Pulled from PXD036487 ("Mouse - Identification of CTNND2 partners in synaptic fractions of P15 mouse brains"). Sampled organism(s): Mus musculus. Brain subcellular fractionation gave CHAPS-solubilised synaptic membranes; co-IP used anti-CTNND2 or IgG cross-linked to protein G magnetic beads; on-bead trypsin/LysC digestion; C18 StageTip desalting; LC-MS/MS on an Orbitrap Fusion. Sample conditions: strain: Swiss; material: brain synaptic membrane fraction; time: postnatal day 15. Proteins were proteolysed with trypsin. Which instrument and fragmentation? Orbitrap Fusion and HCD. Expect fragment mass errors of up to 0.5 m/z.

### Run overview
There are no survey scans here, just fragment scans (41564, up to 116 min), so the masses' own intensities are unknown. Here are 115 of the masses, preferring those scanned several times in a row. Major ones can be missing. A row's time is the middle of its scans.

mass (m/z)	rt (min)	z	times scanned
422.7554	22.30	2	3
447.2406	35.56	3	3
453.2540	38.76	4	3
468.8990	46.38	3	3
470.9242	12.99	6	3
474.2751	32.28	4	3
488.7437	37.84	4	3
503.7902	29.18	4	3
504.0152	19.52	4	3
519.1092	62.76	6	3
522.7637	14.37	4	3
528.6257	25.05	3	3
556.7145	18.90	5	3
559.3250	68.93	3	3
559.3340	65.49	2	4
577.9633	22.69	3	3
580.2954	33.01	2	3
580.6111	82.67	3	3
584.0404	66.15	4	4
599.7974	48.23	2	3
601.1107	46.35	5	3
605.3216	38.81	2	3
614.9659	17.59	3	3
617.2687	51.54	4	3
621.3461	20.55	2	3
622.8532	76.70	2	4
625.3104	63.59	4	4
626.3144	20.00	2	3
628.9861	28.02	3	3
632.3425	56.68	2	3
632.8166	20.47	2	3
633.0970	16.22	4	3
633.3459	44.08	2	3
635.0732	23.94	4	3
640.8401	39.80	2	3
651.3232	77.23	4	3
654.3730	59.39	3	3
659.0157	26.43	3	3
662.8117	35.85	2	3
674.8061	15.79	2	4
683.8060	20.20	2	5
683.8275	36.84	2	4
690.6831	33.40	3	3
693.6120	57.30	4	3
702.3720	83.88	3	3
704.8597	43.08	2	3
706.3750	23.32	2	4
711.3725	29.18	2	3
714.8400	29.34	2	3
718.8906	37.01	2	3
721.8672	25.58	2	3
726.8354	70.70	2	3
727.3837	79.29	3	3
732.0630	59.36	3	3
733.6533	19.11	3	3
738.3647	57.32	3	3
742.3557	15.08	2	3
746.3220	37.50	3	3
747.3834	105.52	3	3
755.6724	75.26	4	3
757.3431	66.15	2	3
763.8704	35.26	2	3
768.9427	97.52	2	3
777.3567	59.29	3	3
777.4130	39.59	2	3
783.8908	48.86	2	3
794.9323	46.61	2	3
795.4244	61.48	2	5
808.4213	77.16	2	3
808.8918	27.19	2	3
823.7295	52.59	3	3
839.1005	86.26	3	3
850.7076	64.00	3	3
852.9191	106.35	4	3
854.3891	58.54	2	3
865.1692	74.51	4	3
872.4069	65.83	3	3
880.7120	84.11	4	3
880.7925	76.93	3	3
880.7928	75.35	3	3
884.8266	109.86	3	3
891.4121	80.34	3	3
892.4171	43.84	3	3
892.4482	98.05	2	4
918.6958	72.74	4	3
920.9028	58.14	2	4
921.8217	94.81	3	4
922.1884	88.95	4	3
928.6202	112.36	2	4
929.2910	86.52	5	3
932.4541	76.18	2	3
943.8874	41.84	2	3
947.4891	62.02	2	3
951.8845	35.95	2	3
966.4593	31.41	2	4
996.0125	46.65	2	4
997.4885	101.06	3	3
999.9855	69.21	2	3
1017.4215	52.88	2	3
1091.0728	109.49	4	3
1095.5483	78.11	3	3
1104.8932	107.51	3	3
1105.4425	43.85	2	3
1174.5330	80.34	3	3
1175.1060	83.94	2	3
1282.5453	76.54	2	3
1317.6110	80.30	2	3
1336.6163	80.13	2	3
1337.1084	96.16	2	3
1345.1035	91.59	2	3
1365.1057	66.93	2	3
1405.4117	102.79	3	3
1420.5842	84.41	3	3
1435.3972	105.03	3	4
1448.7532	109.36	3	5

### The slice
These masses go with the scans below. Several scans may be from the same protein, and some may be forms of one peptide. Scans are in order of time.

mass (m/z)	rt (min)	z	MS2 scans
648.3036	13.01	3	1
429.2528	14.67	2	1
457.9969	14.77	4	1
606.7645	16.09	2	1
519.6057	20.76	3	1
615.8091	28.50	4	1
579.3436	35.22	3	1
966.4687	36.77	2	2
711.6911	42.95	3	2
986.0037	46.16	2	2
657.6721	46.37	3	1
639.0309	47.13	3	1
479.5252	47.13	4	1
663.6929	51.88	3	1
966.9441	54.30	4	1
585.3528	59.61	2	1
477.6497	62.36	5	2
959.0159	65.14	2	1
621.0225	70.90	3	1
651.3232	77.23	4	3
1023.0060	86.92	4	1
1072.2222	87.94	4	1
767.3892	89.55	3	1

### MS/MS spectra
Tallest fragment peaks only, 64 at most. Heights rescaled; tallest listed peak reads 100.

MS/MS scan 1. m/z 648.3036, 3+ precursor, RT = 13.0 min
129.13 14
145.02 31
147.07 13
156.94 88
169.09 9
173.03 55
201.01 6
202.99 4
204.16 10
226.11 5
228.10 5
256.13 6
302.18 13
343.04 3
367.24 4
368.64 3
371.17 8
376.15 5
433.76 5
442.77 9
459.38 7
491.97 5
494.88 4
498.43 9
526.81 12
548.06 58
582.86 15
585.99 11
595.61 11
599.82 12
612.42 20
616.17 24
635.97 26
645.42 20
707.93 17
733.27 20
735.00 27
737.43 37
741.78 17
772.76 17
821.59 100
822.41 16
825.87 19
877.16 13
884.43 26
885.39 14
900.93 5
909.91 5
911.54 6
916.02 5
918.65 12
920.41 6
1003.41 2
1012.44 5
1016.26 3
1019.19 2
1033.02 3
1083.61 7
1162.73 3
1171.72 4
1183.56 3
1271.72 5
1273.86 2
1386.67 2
Proposed sequence: TAEPASDTSAQPKGPEGN(deam)GK
How sure: good, 95%
Alternative assignments: -
Marked peaks: y1-H2O 129.13 | a2 145.02 | y1 147.07 | b2 173.03 | y2 204.16 | a4 371.17 | y4 376.15 | y9++ 442.77 | y15+++ 491.97 | y17+++ 548.06 | y12++ 585.99 | y15++ 737.43 | y16++ 772.76 | y17++ 821.59 | y18-H2O++ 877.16 | y9 884.43 | y9 iso1 885.39 | y10 1012.44 | y11 1083.61 | y13 1271.72 | y14 1386.67

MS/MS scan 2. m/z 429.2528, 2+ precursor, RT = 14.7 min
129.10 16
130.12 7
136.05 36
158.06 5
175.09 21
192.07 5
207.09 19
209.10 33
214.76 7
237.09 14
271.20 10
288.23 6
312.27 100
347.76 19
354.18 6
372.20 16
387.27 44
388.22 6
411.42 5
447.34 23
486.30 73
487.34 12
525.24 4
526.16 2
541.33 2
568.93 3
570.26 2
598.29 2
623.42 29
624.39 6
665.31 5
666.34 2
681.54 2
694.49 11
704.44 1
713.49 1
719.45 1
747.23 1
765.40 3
Proposed sequence: YAHVVLR
How sure: good, 95%
Alternative assignments: -
Marked peaks: y1-NH3 158.06 | y1 175.09 | a2 207.09 | y2-NH3 271.20 | y2 288.23 | y5++ 312.27 | y6++ 347.76 | b3-H2O 354.18 | b3 372.20 | y3 387.27 | y3 iso1 388.22 | y4 486.30 | y4 iso1 487.34 | b5 570.26 | y5 623.42 | y5 iso1 624.39 | b6-H2O 665.31 | b6-H2O iso1 666.34 | y6 694.49

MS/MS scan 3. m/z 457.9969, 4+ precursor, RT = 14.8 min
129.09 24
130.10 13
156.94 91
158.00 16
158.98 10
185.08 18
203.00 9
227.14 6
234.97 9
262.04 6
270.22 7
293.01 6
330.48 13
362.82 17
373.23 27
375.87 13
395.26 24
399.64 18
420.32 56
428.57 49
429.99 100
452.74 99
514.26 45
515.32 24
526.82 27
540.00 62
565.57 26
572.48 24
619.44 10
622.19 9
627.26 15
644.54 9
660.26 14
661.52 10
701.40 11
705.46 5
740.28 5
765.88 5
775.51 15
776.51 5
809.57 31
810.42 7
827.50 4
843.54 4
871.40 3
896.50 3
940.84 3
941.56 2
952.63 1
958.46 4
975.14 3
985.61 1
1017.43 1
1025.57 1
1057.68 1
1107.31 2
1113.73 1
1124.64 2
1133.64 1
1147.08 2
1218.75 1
Proposed sequence: GGPSEVRENKDFIRPK
How sure: firm, 99%
Alternative assignments: -
Marked peaks: y1-H2O 129.09 | y2-NH3 227.14 | y7++ 452.74 | y13+++ 540.00 | y14+++ 572.48 | y5 660.26 | y11++ 701.40 | y12++ 765.88 | y6 775.51 | y6 iso1 776.51 | y13++ 809.57 | y8 1017.43

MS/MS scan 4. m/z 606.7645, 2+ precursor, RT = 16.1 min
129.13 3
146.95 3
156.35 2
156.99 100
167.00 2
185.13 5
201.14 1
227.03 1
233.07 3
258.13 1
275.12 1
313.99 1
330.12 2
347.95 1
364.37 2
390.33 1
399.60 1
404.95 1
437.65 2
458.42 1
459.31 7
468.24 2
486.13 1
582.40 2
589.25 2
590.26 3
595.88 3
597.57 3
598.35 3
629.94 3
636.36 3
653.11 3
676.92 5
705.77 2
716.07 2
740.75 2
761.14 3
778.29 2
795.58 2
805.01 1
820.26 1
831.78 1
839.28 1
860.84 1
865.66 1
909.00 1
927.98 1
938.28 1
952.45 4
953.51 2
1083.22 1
Proposed sequence: EMSSSMTPSQK
How sure: good, 90%
Alternative assignments: -
Marked peaks: y1-H2O 129.13 | y1 146.95 | a2 233.07 | y4 459.31 | b6 653.11 | y9 952.45 | y9 iso1 953.51

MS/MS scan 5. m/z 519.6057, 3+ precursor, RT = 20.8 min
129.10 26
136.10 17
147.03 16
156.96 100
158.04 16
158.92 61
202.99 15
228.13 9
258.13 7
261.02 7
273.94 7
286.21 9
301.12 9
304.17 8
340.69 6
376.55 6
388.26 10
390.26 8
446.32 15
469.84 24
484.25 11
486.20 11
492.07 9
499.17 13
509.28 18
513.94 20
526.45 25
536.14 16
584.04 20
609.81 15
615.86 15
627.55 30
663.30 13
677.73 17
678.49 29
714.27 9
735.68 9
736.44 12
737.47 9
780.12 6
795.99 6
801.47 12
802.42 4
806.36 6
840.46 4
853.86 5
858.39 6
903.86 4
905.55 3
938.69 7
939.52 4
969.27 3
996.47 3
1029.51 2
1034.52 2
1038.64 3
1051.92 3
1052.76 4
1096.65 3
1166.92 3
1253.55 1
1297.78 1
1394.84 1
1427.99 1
Proposed sequence: SDTSDIHSGRLQLK
How sure: firm, 99%
Alternative assignments: -
Marked peaks: y1-H2O 129.10 | y1 147.03 | b2 202.99 | b3 304.17 | y3 388.26 | y8++ 469.84 | y4-NH3 484.25 | prec-H2O+++ 513.94 | y9++ 526.45 | y10++ 584.04 | y11++ 627.55 | y12++ 677.73 | y6 714.27 | y13++ 735.68 | y7 801.47 | y7 iso1 802.42 | y8 938.69 | y8 iso1 939.52 | y9-NH3 1034.52 | y11 1253.55

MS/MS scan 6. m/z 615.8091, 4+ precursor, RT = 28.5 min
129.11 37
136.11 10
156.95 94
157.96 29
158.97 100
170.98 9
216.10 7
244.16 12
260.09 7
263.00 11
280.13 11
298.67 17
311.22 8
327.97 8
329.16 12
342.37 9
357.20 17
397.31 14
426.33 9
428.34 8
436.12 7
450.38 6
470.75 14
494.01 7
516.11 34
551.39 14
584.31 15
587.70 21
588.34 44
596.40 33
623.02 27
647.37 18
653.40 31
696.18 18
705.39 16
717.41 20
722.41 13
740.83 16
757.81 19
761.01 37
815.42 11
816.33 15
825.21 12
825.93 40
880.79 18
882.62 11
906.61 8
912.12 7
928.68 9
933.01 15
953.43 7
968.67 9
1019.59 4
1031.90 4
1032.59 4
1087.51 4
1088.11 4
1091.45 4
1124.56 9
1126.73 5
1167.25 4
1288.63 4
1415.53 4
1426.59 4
Proposed sequence: VKEAPASQESQFTDRYPEHLK
How sure: firm, 99%
Alternative assignments: -
Marked peaks: y1-H2O 129.11 | imm Y 136.11 | y2 260.09 | b6++ 298.67 | a3 329.16 | b7++ 342.37 | b3 357.20 | y3 397.31 | b4 428.34 | y10+++ 436.12 | b9++ 470.75 | b6 596.40 | y10++ 653.40 | y11++ 717.41 | y12++ 761.01 | y13++ 825.21 | y15++ 933.01 | y16++ 968.67 | b18++ 1032.59 | y10-NH3 1288.63

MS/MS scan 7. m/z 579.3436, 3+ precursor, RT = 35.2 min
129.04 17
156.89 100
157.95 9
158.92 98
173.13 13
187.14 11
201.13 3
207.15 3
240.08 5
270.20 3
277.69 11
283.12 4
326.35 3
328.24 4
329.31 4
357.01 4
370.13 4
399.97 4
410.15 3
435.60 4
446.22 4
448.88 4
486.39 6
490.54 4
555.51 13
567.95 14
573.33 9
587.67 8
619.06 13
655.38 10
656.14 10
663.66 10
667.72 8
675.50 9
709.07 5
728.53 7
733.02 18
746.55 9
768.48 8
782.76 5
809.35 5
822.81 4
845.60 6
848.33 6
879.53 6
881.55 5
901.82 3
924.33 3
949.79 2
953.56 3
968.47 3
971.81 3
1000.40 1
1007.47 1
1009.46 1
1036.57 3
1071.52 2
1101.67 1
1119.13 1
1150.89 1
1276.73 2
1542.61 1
Proposed sequence: ATVDLKQVLLTHNRK
How sure: firm, 99%
Alternative assignments: -
Marked peaks: y1-H2O 129.04 | b2 173.13 | y4++ 277.69 | y5++ 328.24 | prec-H2O+++ 573.33 | y10++ 619.06 | y5 655.38 | y11++ 675.50 | y12++ 733.02 | y6 768.48 | y13++ 782.76 | y7 881.55 | b9 968.47

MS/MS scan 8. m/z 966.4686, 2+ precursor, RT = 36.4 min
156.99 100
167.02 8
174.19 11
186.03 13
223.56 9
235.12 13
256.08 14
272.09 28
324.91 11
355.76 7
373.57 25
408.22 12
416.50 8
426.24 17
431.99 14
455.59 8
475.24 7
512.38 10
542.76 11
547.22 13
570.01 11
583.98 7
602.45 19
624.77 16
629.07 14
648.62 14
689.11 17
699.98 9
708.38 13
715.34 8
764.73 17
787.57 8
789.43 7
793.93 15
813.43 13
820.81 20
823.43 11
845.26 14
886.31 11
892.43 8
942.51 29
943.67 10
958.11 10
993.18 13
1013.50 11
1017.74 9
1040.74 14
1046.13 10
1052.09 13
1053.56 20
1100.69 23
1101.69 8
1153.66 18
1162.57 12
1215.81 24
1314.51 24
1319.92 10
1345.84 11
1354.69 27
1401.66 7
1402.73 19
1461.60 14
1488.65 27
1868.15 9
Proposed sequence: SPASTSSVN(deam)GTPGSQLSTPR
How sure: good, 95%
Alternative assignments: -
Marked peaks: a2 156.99 | b2-H2O 167.02 | b3 256.08 | y2 272.09 | b4-H2O 324.91 | b5-H2O 426.24 | y8 845.26 | y9 942.51 | y9 iso1 943.67 | y11 1100.69 | y11 iso1 1101.69 | y13 1314.51 | y14 1401.66 | y15 1488.65

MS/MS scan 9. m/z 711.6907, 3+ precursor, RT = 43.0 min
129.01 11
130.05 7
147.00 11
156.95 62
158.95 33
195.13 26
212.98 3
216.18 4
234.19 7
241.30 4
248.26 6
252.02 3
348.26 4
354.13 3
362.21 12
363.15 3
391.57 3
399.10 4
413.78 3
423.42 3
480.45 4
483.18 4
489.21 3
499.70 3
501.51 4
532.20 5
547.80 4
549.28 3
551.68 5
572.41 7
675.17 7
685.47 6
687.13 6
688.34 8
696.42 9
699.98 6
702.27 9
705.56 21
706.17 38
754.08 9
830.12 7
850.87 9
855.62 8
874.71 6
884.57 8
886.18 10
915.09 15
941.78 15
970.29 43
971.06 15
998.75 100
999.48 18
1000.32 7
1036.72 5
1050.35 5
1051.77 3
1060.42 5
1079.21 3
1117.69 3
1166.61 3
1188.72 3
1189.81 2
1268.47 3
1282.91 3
Proposed sequence: HGGGGGGFGGGGFGSRSLVGLGGTK
How sure: firm, 99%
Alternative assignments: -
Marked peaks: y1-H2O 129.01 | y1 147.00 | b2 195.13 | b3-H2O 234.19 | y2 248.26 | b3 252.02 | y4 362.21 | y4 iso1 363.15 | y6 532.20 | y15-NH3++ or y15-H2O++ 688.34 | y17++ 754.08 | b20++ 830.12 | y20++ 884.57 | b21++ 886.18 | b22++ 915.09 | y22++ 941.78 | y23++ 970.29 | y24++ 998.75

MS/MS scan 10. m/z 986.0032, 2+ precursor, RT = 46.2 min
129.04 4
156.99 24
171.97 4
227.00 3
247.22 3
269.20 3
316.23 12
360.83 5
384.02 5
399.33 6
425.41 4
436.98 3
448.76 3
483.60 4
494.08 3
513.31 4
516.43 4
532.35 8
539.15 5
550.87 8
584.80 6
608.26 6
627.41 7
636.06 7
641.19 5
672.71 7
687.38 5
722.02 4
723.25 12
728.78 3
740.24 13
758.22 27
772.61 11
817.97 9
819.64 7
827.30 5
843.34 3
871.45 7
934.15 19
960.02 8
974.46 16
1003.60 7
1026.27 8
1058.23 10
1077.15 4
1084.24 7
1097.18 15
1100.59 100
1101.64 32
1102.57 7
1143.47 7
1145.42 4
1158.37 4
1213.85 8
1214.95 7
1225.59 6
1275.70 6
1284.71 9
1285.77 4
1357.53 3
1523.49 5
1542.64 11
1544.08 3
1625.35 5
Proposed sequence: SVELEEALPPTSADGTARK
How sure: good, 90%
Alternative assignments: -
Marked peaks: y1-H2O 129.04 | b3 316.23 | y5 532.35 | y11++ 550.87 | b6 687.38 | b7-H2O 740.24 | b7 758.22 | a8 843.34 | b8 871.45 | y10 1003.60 | y11 1100.59 | y11 iso1 1101.64 | y12 1213.85 | y12 iso1 1214.95 | a12 1225.59 | y13 1284.71 | y13 iso1 1285.77 | y15 1542.64

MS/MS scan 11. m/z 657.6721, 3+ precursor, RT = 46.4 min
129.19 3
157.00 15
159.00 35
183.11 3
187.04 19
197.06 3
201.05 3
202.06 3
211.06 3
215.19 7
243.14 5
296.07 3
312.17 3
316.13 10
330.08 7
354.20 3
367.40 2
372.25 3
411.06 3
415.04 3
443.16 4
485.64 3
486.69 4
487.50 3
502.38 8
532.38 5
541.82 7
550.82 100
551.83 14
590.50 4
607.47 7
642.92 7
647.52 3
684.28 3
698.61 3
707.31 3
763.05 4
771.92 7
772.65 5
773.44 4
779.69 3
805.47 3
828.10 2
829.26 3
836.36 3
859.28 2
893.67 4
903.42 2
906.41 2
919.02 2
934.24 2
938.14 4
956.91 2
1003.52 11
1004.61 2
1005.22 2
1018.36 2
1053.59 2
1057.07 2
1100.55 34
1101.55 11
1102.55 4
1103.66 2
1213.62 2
Same neutral mass as scan 10, at another charge and at about the same time. Shared peaks include scan 10's b3, y5, y10, y11, y11++ and y12.
Proposed sequence: SVELEEALPPTSADGTARK
How sure: firm, 99%
Alternative assignments: -
Marked peaks: a2 159.00 | b2 187.04 | b3 316.13 | y10++ 502.38 | y5 532.38 | y11++ 550.82 | y12++ 607.47 | y13++ 642.92 | y14++ 707.31 | y15++ 771.92 | y8 805.47 | y9 906.41 | y10 1003.52 | y10 iso1 1004.61 | y11 1100.55 | y11 iso1 1101.55 | y12 1213.62

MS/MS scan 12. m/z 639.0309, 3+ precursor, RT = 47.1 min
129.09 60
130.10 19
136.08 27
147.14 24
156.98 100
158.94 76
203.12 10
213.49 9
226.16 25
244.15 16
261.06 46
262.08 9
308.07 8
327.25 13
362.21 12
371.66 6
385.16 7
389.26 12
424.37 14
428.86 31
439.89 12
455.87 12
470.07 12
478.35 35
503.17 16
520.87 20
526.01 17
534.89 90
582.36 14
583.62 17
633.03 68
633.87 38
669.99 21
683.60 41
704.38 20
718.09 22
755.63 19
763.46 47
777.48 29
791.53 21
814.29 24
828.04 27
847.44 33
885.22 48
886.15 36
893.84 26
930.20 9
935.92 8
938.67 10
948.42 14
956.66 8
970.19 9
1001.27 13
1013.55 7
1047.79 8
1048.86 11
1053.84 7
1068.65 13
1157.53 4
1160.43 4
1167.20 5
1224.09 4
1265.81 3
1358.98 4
Proposed sequence: RIRMGLEVIPVTSTTNK
How sure: firm, 99%
Alternative assignments: -
Marked peaks: a1 or y1-H2O 129.09 | b2++ 136.08 | y1 147.14 | b3++ 213.49 | y2-NH3 244.15 | y2 261.06 | b5++ 308.07 | y3 362.21 | b10+++ 389.26 | y8++ 424.37 | b7++ 428.86 | b8++ 478.35 | b9-H2O++ 526.01 | b9++ 534.89 | b10++ 583.62 | b12++ 683.60 | b13-H2O++ 718.09 | b14++ 777.48 | b15++ 828.04 | y8 847.44 | b16++ 885.22 | b9 1068.65 | y13 1358.98

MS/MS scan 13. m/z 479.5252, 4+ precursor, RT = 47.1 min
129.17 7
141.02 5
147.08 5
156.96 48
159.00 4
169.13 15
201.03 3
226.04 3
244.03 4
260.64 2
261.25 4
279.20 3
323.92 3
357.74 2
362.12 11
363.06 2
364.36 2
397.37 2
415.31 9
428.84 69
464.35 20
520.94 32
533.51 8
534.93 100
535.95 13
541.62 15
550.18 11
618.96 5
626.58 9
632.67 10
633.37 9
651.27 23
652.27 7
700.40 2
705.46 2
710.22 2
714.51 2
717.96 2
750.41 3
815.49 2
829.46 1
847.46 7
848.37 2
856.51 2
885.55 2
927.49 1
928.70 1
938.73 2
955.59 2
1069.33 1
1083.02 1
The same neutral mass as scan 12, in a different charge state and at about the same time. The peaks in common include that scan's b7++, b9++, y1, y2, y3 and y8.
Proposed sequence: RIRMGLEVIPVTSTTNK
How sure: firm, 99%
Alternative assignments: -
Marked peaks: y1 147.08 | y2-NH3 244.03 | y2 261.25 | b4++ 279.20 | y3 362.12 | y3 iso1 363.06 | y8-H2O++ 415.31 | b7++ 428.84 | b9++ 534.93 | y5 550.18 | b11++ 632.67 | y6 651.27 | y6 iso1 652.27 | y7 750.41 | y8 847.46 | y8 iso1 848.37 | b8 955.59

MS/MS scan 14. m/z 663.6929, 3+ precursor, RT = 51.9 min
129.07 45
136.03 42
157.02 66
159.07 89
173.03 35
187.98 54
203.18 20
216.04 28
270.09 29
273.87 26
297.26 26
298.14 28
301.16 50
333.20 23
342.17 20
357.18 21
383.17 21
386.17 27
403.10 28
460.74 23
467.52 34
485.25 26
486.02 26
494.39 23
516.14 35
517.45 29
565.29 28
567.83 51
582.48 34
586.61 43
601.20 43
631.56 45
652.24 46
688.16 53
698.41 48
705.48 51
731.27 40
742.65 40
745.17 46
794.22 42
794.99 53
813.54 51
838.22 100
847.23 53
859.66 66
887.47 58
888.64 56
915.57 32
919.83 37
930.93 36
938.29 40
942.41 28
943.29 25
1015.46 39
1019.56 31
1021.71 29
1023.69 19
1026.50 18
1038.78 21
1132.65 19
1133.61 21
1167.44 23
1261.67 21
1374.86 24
Proposed sequence: NTVSVNLELTAEEWKKK
How sure: firm, 99%
Alternative assignments: -
Marked peaks: y1-H2O 129.07 | imm W 159.07 | a2 187.98 | b2 216.04 | b3-H2O 297.26 | b3-NH3 298.14 | y3-NH3 386.17 | y3 403.10 | y10++ 631.56 | y11++ 688.16 | y12++ 745.17 | b14++ or y13++ 794.22 | y14++ 838.22 | y6 847.23 | y15++ 887.47 | y16++ 938.29 | y8 1019.56 | y9 1132.65 | y10 1261.67 | y11 1374.86

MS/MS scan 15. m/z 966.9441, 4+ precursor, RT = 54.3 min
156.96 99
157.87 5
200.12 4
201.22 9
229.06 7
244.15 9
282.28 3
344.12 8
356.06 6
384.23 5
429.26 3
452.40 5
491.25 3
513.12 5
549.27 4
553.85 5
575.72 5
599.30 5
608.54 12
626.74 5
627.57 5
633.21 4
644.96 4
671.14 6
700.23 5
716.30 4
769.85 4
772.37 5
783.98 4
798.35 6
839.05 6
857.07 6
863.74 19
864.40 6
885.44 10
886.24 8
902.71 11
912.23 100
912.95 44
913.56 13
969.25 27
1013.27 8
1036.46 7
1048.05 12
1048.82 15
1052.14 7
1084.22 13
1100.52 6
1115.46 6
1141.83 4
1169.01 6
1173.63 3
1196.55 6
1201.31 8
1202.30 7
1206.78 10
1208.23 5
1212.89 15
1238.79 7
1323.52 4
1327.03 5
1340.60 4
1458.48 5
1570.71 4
Proposed sequence: DLDENEVERPEEENASANPPSGIEEEAAEN(deam)GVAKPK
How sure: speculative, 30%
Alternative assignments: DLDENEVERPEEENASAN(deam)PPSGIEEEAAENGVAKPK [speculative, 30%]; DLDENEVERPEEEN(deam)ASANPPSGIEEEAAENGVAKPK [speculative, 10%]
Positional isomers that this scan does not fully resolve.
Marked peaks (first sequence): a2 201.22 | b2 229.06 | y2 244.15 | b3 344.12 | b6 716.30 | y17++ 863.74 | b15++ 885.44 | y18++ 912.23 | y19++ 969.25 | y21++ 1048.82 | y22++ 1084.22 | b9 1100.52 | y24-H2O++ 1196.55 | y34+++ 1212.89

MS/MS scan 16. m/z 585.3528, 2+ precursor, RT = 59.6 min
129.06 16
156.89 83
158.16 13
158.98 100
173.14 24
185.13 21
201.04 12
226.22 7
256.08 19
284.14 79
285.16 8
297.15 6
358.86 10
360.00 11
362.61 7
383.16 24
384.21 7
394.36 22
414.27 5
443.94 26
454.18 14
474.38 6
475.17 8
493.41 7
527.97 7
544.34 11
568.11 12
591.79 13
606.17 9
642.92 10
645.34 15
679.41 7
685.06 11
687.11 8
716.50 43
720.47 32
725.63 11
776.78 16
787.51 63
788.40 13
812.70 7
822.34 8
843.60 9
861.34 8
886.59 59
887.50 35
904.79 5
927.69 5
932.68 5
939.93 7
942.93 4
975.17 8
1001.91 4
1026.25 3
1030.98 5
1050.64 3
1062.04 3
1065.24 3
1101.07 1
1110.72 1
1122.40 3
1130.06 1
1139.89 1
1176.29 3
Proposed sequence: (ac)-AAVVAATALKGR
How sure: firm, 99%
Alternative assignments: -
Marked peaks: y1-NH3 158.16 | b2 185.13 | a3 256.08 | b3 284.14 | y7++ 358.86 | b4 383.16 | b4 iso1 384.21 | y8++ 394.36 | y9++ 443.94 | b5 454.18 | y10++ 493.41 | y5 544.34 | y6 645.34 | b8-H2O 679.41 | y7 716.50 | y8 787.51 | y8 iso1 788.40 | y9 886.59 | y9 iso1 887.50

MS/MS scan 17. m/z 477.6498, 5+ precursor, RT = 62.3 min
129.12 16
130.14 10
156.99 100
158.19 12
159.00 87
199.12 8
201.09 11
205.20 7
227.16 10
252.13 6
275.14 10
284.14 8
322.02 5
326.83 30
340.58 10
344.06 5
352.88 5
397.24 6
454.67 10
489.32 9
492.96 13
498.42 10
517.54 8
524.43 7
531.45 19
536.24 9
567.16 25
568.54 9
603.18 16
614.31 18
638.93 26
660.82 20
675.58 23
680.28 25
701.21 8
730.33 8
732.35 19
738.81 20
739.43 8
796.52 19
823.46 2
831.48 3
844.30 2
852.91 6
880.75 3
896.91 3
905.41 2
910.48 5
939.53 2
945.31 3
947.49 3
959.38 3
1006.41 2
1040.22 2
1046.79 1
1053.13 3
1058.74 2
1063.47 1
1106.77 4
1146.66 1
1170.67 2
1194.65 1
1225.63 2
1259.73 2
Proposed sequence: none found

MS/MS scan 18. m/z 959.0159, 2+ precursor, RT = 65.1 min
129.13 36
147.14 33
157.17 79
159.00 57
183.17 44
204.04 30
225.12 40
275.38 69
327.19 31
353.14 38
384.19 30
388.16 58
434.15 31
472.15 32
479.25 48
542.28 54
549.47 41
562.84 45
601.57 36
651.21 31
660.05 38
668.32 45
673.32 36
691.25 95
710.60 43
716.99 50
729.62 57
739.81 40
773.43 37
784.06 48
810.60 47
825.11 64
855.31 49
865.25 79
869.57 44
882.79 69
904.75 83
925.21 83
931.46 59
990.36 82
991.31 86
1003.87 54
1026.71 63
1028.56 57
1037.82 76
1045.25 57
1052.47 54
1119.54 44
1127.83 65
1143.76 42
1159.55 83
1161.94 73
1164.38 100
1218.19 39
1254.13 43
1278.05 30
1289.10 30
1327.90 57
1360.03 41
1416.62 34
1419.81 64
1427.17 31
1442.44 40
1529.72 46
Proposed sequence: KGQPNLNLQMEYLLQK
How sure: good, 90%
Alternative assignments: -
Marked peaks: y1 147.14 | y3 388.16 | b8 865.25 | y8 1052.47 | b12 1416.62 | b13 1529.72

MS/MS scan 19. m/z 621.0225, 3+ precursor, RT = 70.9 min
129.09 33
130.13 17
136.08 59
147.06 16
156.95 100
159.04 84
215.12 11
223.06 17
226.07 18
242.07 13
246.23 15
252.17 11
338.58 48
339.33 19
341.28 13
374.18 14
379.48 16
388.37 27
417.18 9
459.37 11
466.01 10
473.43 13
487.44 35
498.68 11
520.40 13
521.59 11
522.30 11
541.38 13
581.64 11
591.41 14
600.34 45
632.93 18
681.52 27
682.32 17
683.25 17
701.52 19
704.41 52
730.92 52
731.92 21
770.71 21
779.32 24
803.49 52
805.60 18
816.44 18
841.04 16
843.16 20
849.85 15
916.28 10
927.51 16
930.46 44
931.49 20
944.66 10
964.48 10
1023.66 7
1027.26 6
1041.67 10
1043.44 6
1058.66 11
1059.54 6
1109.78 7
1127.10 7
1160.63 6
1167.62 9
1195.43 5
Proposed sequence: YSIRALVQNDTLLQVK
How sure: firm, 99%
Alternative assignments: -
Marked peaks: y1-H2O 129.09 | imm Y 136.08 | y1 147.06 | a2 223.06 | y2 246.23 | y3 374.18 | y8++ or b8++ 466.01 | y4 487.44 | b4 520.40 | b5 591.41 | y5 600.34 | y6 701.52 | b6 704.41 | b7 803.49 | y7 816.44 | y8 930.46 | y9 1058.66 | y9 iso1 1059.54 | b10 1160.63

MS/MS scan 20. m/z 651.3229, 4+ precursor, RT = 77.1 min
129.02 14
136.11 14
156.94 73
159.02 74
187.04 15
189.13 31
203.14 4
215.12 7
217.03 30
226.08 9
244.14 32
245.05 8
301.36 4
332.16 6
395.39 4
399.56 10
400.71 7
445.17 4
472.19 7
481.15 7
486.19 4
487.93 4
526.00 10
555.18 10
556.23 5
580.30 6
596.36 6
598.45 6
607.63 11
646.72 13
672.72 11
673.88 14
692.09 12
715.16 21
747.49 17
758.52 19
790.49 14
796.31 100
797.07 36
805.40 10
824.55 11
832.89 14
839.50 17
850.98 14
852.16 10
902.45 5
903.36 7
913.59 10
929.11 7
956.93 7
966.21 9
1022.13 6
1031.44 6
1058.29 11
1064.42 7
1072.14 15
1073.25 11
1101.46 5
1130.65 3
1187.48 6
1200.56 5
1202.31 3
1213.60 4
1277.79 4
Proposed sequence: SEDTAREIEQVMYHDWRLVPK
How sure: firm, 99%
Alternative assignments: -
Marked peaks: y1-H2O 129.02 | imm Y 136.11 | imm W 159.02 | a2 189.13 | b2 217.03 | y2-H2O 226.08 | y2 244.14 | b3 332.16 | b7++ 395.39 | b5-H2O 486.19 | y8++ 526.00 | b10++ 580.30 | y9++ 607.63 | y10++ 672.72 | y19+++ 796.31 | y20+++ 839.50 | y13++ 850.98 | b8 902.45 | y7 913.59 | b9 1031.44 | b18++ 1130.65 | y9 1213.60

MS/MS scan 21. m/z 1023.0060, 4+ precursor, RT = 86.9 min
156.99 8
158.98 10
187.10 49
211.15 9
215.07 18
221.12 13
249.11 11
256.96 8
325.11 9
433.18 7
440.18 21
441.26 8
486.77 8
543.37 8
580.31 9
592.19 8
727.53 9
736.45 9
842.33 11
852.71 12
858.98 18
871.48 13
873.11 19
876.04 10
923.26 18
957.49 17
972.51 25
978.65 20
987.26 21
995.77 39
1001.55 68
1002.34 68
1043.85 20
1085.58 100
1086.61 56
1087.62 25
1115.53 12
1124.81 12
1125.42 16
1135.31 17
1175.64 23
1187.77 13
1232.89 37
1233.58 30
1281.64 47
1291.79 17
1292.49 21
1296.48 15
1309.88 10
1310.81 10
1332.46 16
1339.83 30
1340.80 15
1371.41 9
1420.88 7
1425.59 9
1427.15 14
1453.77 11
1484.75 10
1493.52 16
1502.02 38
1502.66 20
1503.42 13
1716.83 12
Proposed sequence: TIEANGRMVIPGGIDVNTYLQKPSQGMTSADDFFQGTK as its M+2 isotope
How sure: good, 95%
Alternative assignments: -
Marked peaks: a2 187.10 | b2 215.07 | y4 433.18 | b9++ 486.77 | b10++ 543.37 | y5 580.31 | b11++ 592.19 | y6 727.53 | y7 842.33 | b24+++ 852.71 | y16++ 858.98 | y17++ 923.26 | y8 957.49 | b9 972.51 | y18++ 987.26 | b19++ 1001.55 | y19++ 1043.85 | b10 1085.58 | b10 iso1 1086.61 | y10 1115.53 | y20++ 1125.42 | y21++ 1175.64 | y22++ 1232.89 | y36+++ 1291.79 | b13 1296.48 | y24++ 1339.83 | b27-H2O++ 1427.15 | y28++ 1502.02 | y16 1716.83

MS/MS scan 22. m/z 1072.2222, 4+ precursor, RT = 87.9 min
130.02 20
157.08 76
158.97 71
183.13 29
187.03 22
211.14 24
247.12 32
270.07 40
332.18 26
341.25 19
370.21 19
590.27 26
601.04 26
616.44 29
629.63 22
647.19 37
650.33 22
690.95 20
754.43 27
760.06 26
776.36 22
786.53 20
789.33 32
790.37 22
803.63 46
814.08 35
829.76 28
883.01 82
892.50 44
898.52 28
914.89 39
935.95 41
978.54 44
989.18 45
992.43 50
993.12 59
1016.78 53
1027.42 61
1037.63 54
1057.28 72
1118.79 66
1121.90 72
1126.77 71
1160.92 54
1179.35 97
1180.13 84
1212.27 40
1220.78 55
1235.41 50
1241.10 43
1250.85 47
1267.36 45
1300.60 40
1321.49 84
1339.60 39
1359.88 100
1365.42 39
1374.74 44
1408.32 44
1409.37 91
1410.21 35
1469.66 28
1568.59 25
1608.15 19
Proposed sequence: RYVLEEAEQLEPRVSALEEDMDDVESSEEEEEEDEK as its M+1 isotope
How sure: good, 90%
Alternative assignments: -
Marked peaks: y1-NH3 130.02 | b10++ 616.44 | b20+++ 786.53 | b16++ 935.95 | b18++ 1057.28 | b19++ 1121.90 | b20++ 1179.35 | y11 1339.60 | b23++ 1359.88 | b24++ 1409.37

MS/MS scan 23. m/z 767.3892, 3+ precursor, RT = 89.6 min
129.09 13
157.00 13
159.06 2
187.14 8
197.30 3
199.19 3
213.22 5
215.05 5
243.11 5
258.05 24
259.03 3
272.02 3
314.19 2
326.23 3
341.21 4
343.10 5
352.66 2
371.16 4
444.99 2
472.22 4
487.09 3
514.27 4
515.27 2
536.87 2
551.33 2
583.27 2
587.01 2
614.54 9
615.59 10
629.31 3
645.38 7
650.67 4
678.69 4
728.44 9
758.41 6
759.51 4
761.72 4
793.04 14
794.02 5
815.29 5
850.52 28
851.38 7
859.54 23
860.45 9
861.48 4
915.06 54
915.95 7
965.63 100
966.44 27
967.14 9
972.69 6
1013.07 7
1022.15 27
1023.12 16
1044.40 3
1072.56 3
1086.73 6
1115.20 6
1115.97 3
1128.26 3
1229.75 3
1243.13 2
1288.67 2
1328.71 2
Proposed sequence: AGELTEDEVERVITIMQNPR
How sure: firm, 99%
Alternative assignments: -
Marked peaks: b2 129.09 | b3 258.05 | b4 371.16 | b5 472.22 | y4 514.27 | y4 iso1 515.27 | b6-H2O 583.27 | y10++ 614.54 | b11++ 615.59 | y5 645.38 | y12++ 728.44 | y6 758.41 | y13++ 793.04 | y14++ 850.52 | y7 859.54 | y7 iso1 860.45 | y15++ 915.06 | y16++ 965.63 | y8 972.69 | y17-H2O++ 1013.07 | y17++ 1022.15 | y18++ 1086.73 | y19++ 1115.20 | b12 1328.71

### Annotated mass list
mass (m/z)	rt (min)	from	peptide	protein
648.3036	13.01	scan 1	TAEPASDTSAQPKGPEGN(deam)GK	Zc3h4
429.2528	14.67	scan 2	YAHVVLR	Rps18
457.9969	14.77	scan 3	GGPSEVRENKDFIRPK	Dclk1
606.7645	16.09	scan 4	EMSSSMTPSQK	Sema3a
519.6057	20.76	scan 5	SDTSDIHSGRLQLK	Wwp1
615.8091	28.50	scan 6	VKEAPASQESQFTDRYPEHLK	Ccdc59
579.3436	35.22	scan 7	ATVDLKQVLLTHNRK	Wwp1
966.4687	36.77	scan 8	SPASTSSVN(deam)GTPGSQLSTPR	Dclk1
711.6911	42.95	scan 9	HGGGGGGFGGGGFGSRSLVGLGGTK	KRT2 of Homo sapiens (or a close relative), a contaminant
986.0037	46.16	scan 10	SVELEEALPPTSADGTARK	H1f10
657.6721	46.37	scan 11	SVELEEALPPTSADGTARK	H1f10
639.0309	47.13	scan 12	RIRMGLEVIPVTSTTNK	Fip1l1
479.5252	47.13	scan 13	RIRMGLEVIPVTSTTNK	Fip1l1
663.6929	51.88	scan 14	NTVSVNLELTAEEWKKK	Kif5c
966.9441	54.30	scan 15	DLDENEVERPEEENASANPPSGIEEEAAEN(deam)GVAKPK (only a guess)	Fip1l1, if the peptide is right
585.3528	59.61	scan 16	(ac)-AAVVAATALKGR	Pnkd
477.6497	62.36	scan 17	no label	-
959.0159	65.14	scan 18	KGQPNLNLQMEYLLQK	Ccdc59
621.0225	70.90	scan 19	YSIRALVQNDTLLQVK	H1f10
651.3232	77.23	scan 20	SEDTAREIEQVMYHDWRLVPK	Mrps34
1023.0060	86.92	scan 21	TIEANGRMVIPGGIDVNTYLQKPSQGMTSADDFFQGTK as its M+2 isotope	Crmp1
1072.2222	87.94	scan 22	RYVLEEAEQLEPRVSALEEDMDDVESSEEEEEEDEK as its M+1 isotope	Prpf38a
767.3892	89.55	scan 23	AGELTEDEVERVITIMQNPR	Rps18

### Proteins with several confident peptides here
- Scans 2 and 23: 2 peptides of Small ribosomal subunit protein uS13 (Rps18, P62270). These scans cover residues 40-46 and 56-75 of its 152 residues.
- Scans 3 and 8: 2 peptides of Serine/threonine-protein kinase DCLK1 (Dclk1, Q9JLM8). These scans cover residues 171-186 and 307-326 of its 756 residues.
- Scans 5 and 7: 2 peptides of NEDD4-like E3 ubiquitin-protein ligase WWP1 (Wwp1, Q8BZZ3). These scans cover residues 8-21 and 97-111 of its 918 residues.
- Scans 6 and 18: 2 peptides of Thyroid transcription factor 1-associated protein 26 (Ccdc59, Q8R2N0). These scans cover residues 74-94 and 220-235 of its 240 residues.
- Scans 10, 11 and 19: 2 peptides of H1.10 linker histone (H1f10, A0A991ENW0). These scans cover residues 53-71 and 141-156 of its 239 residues.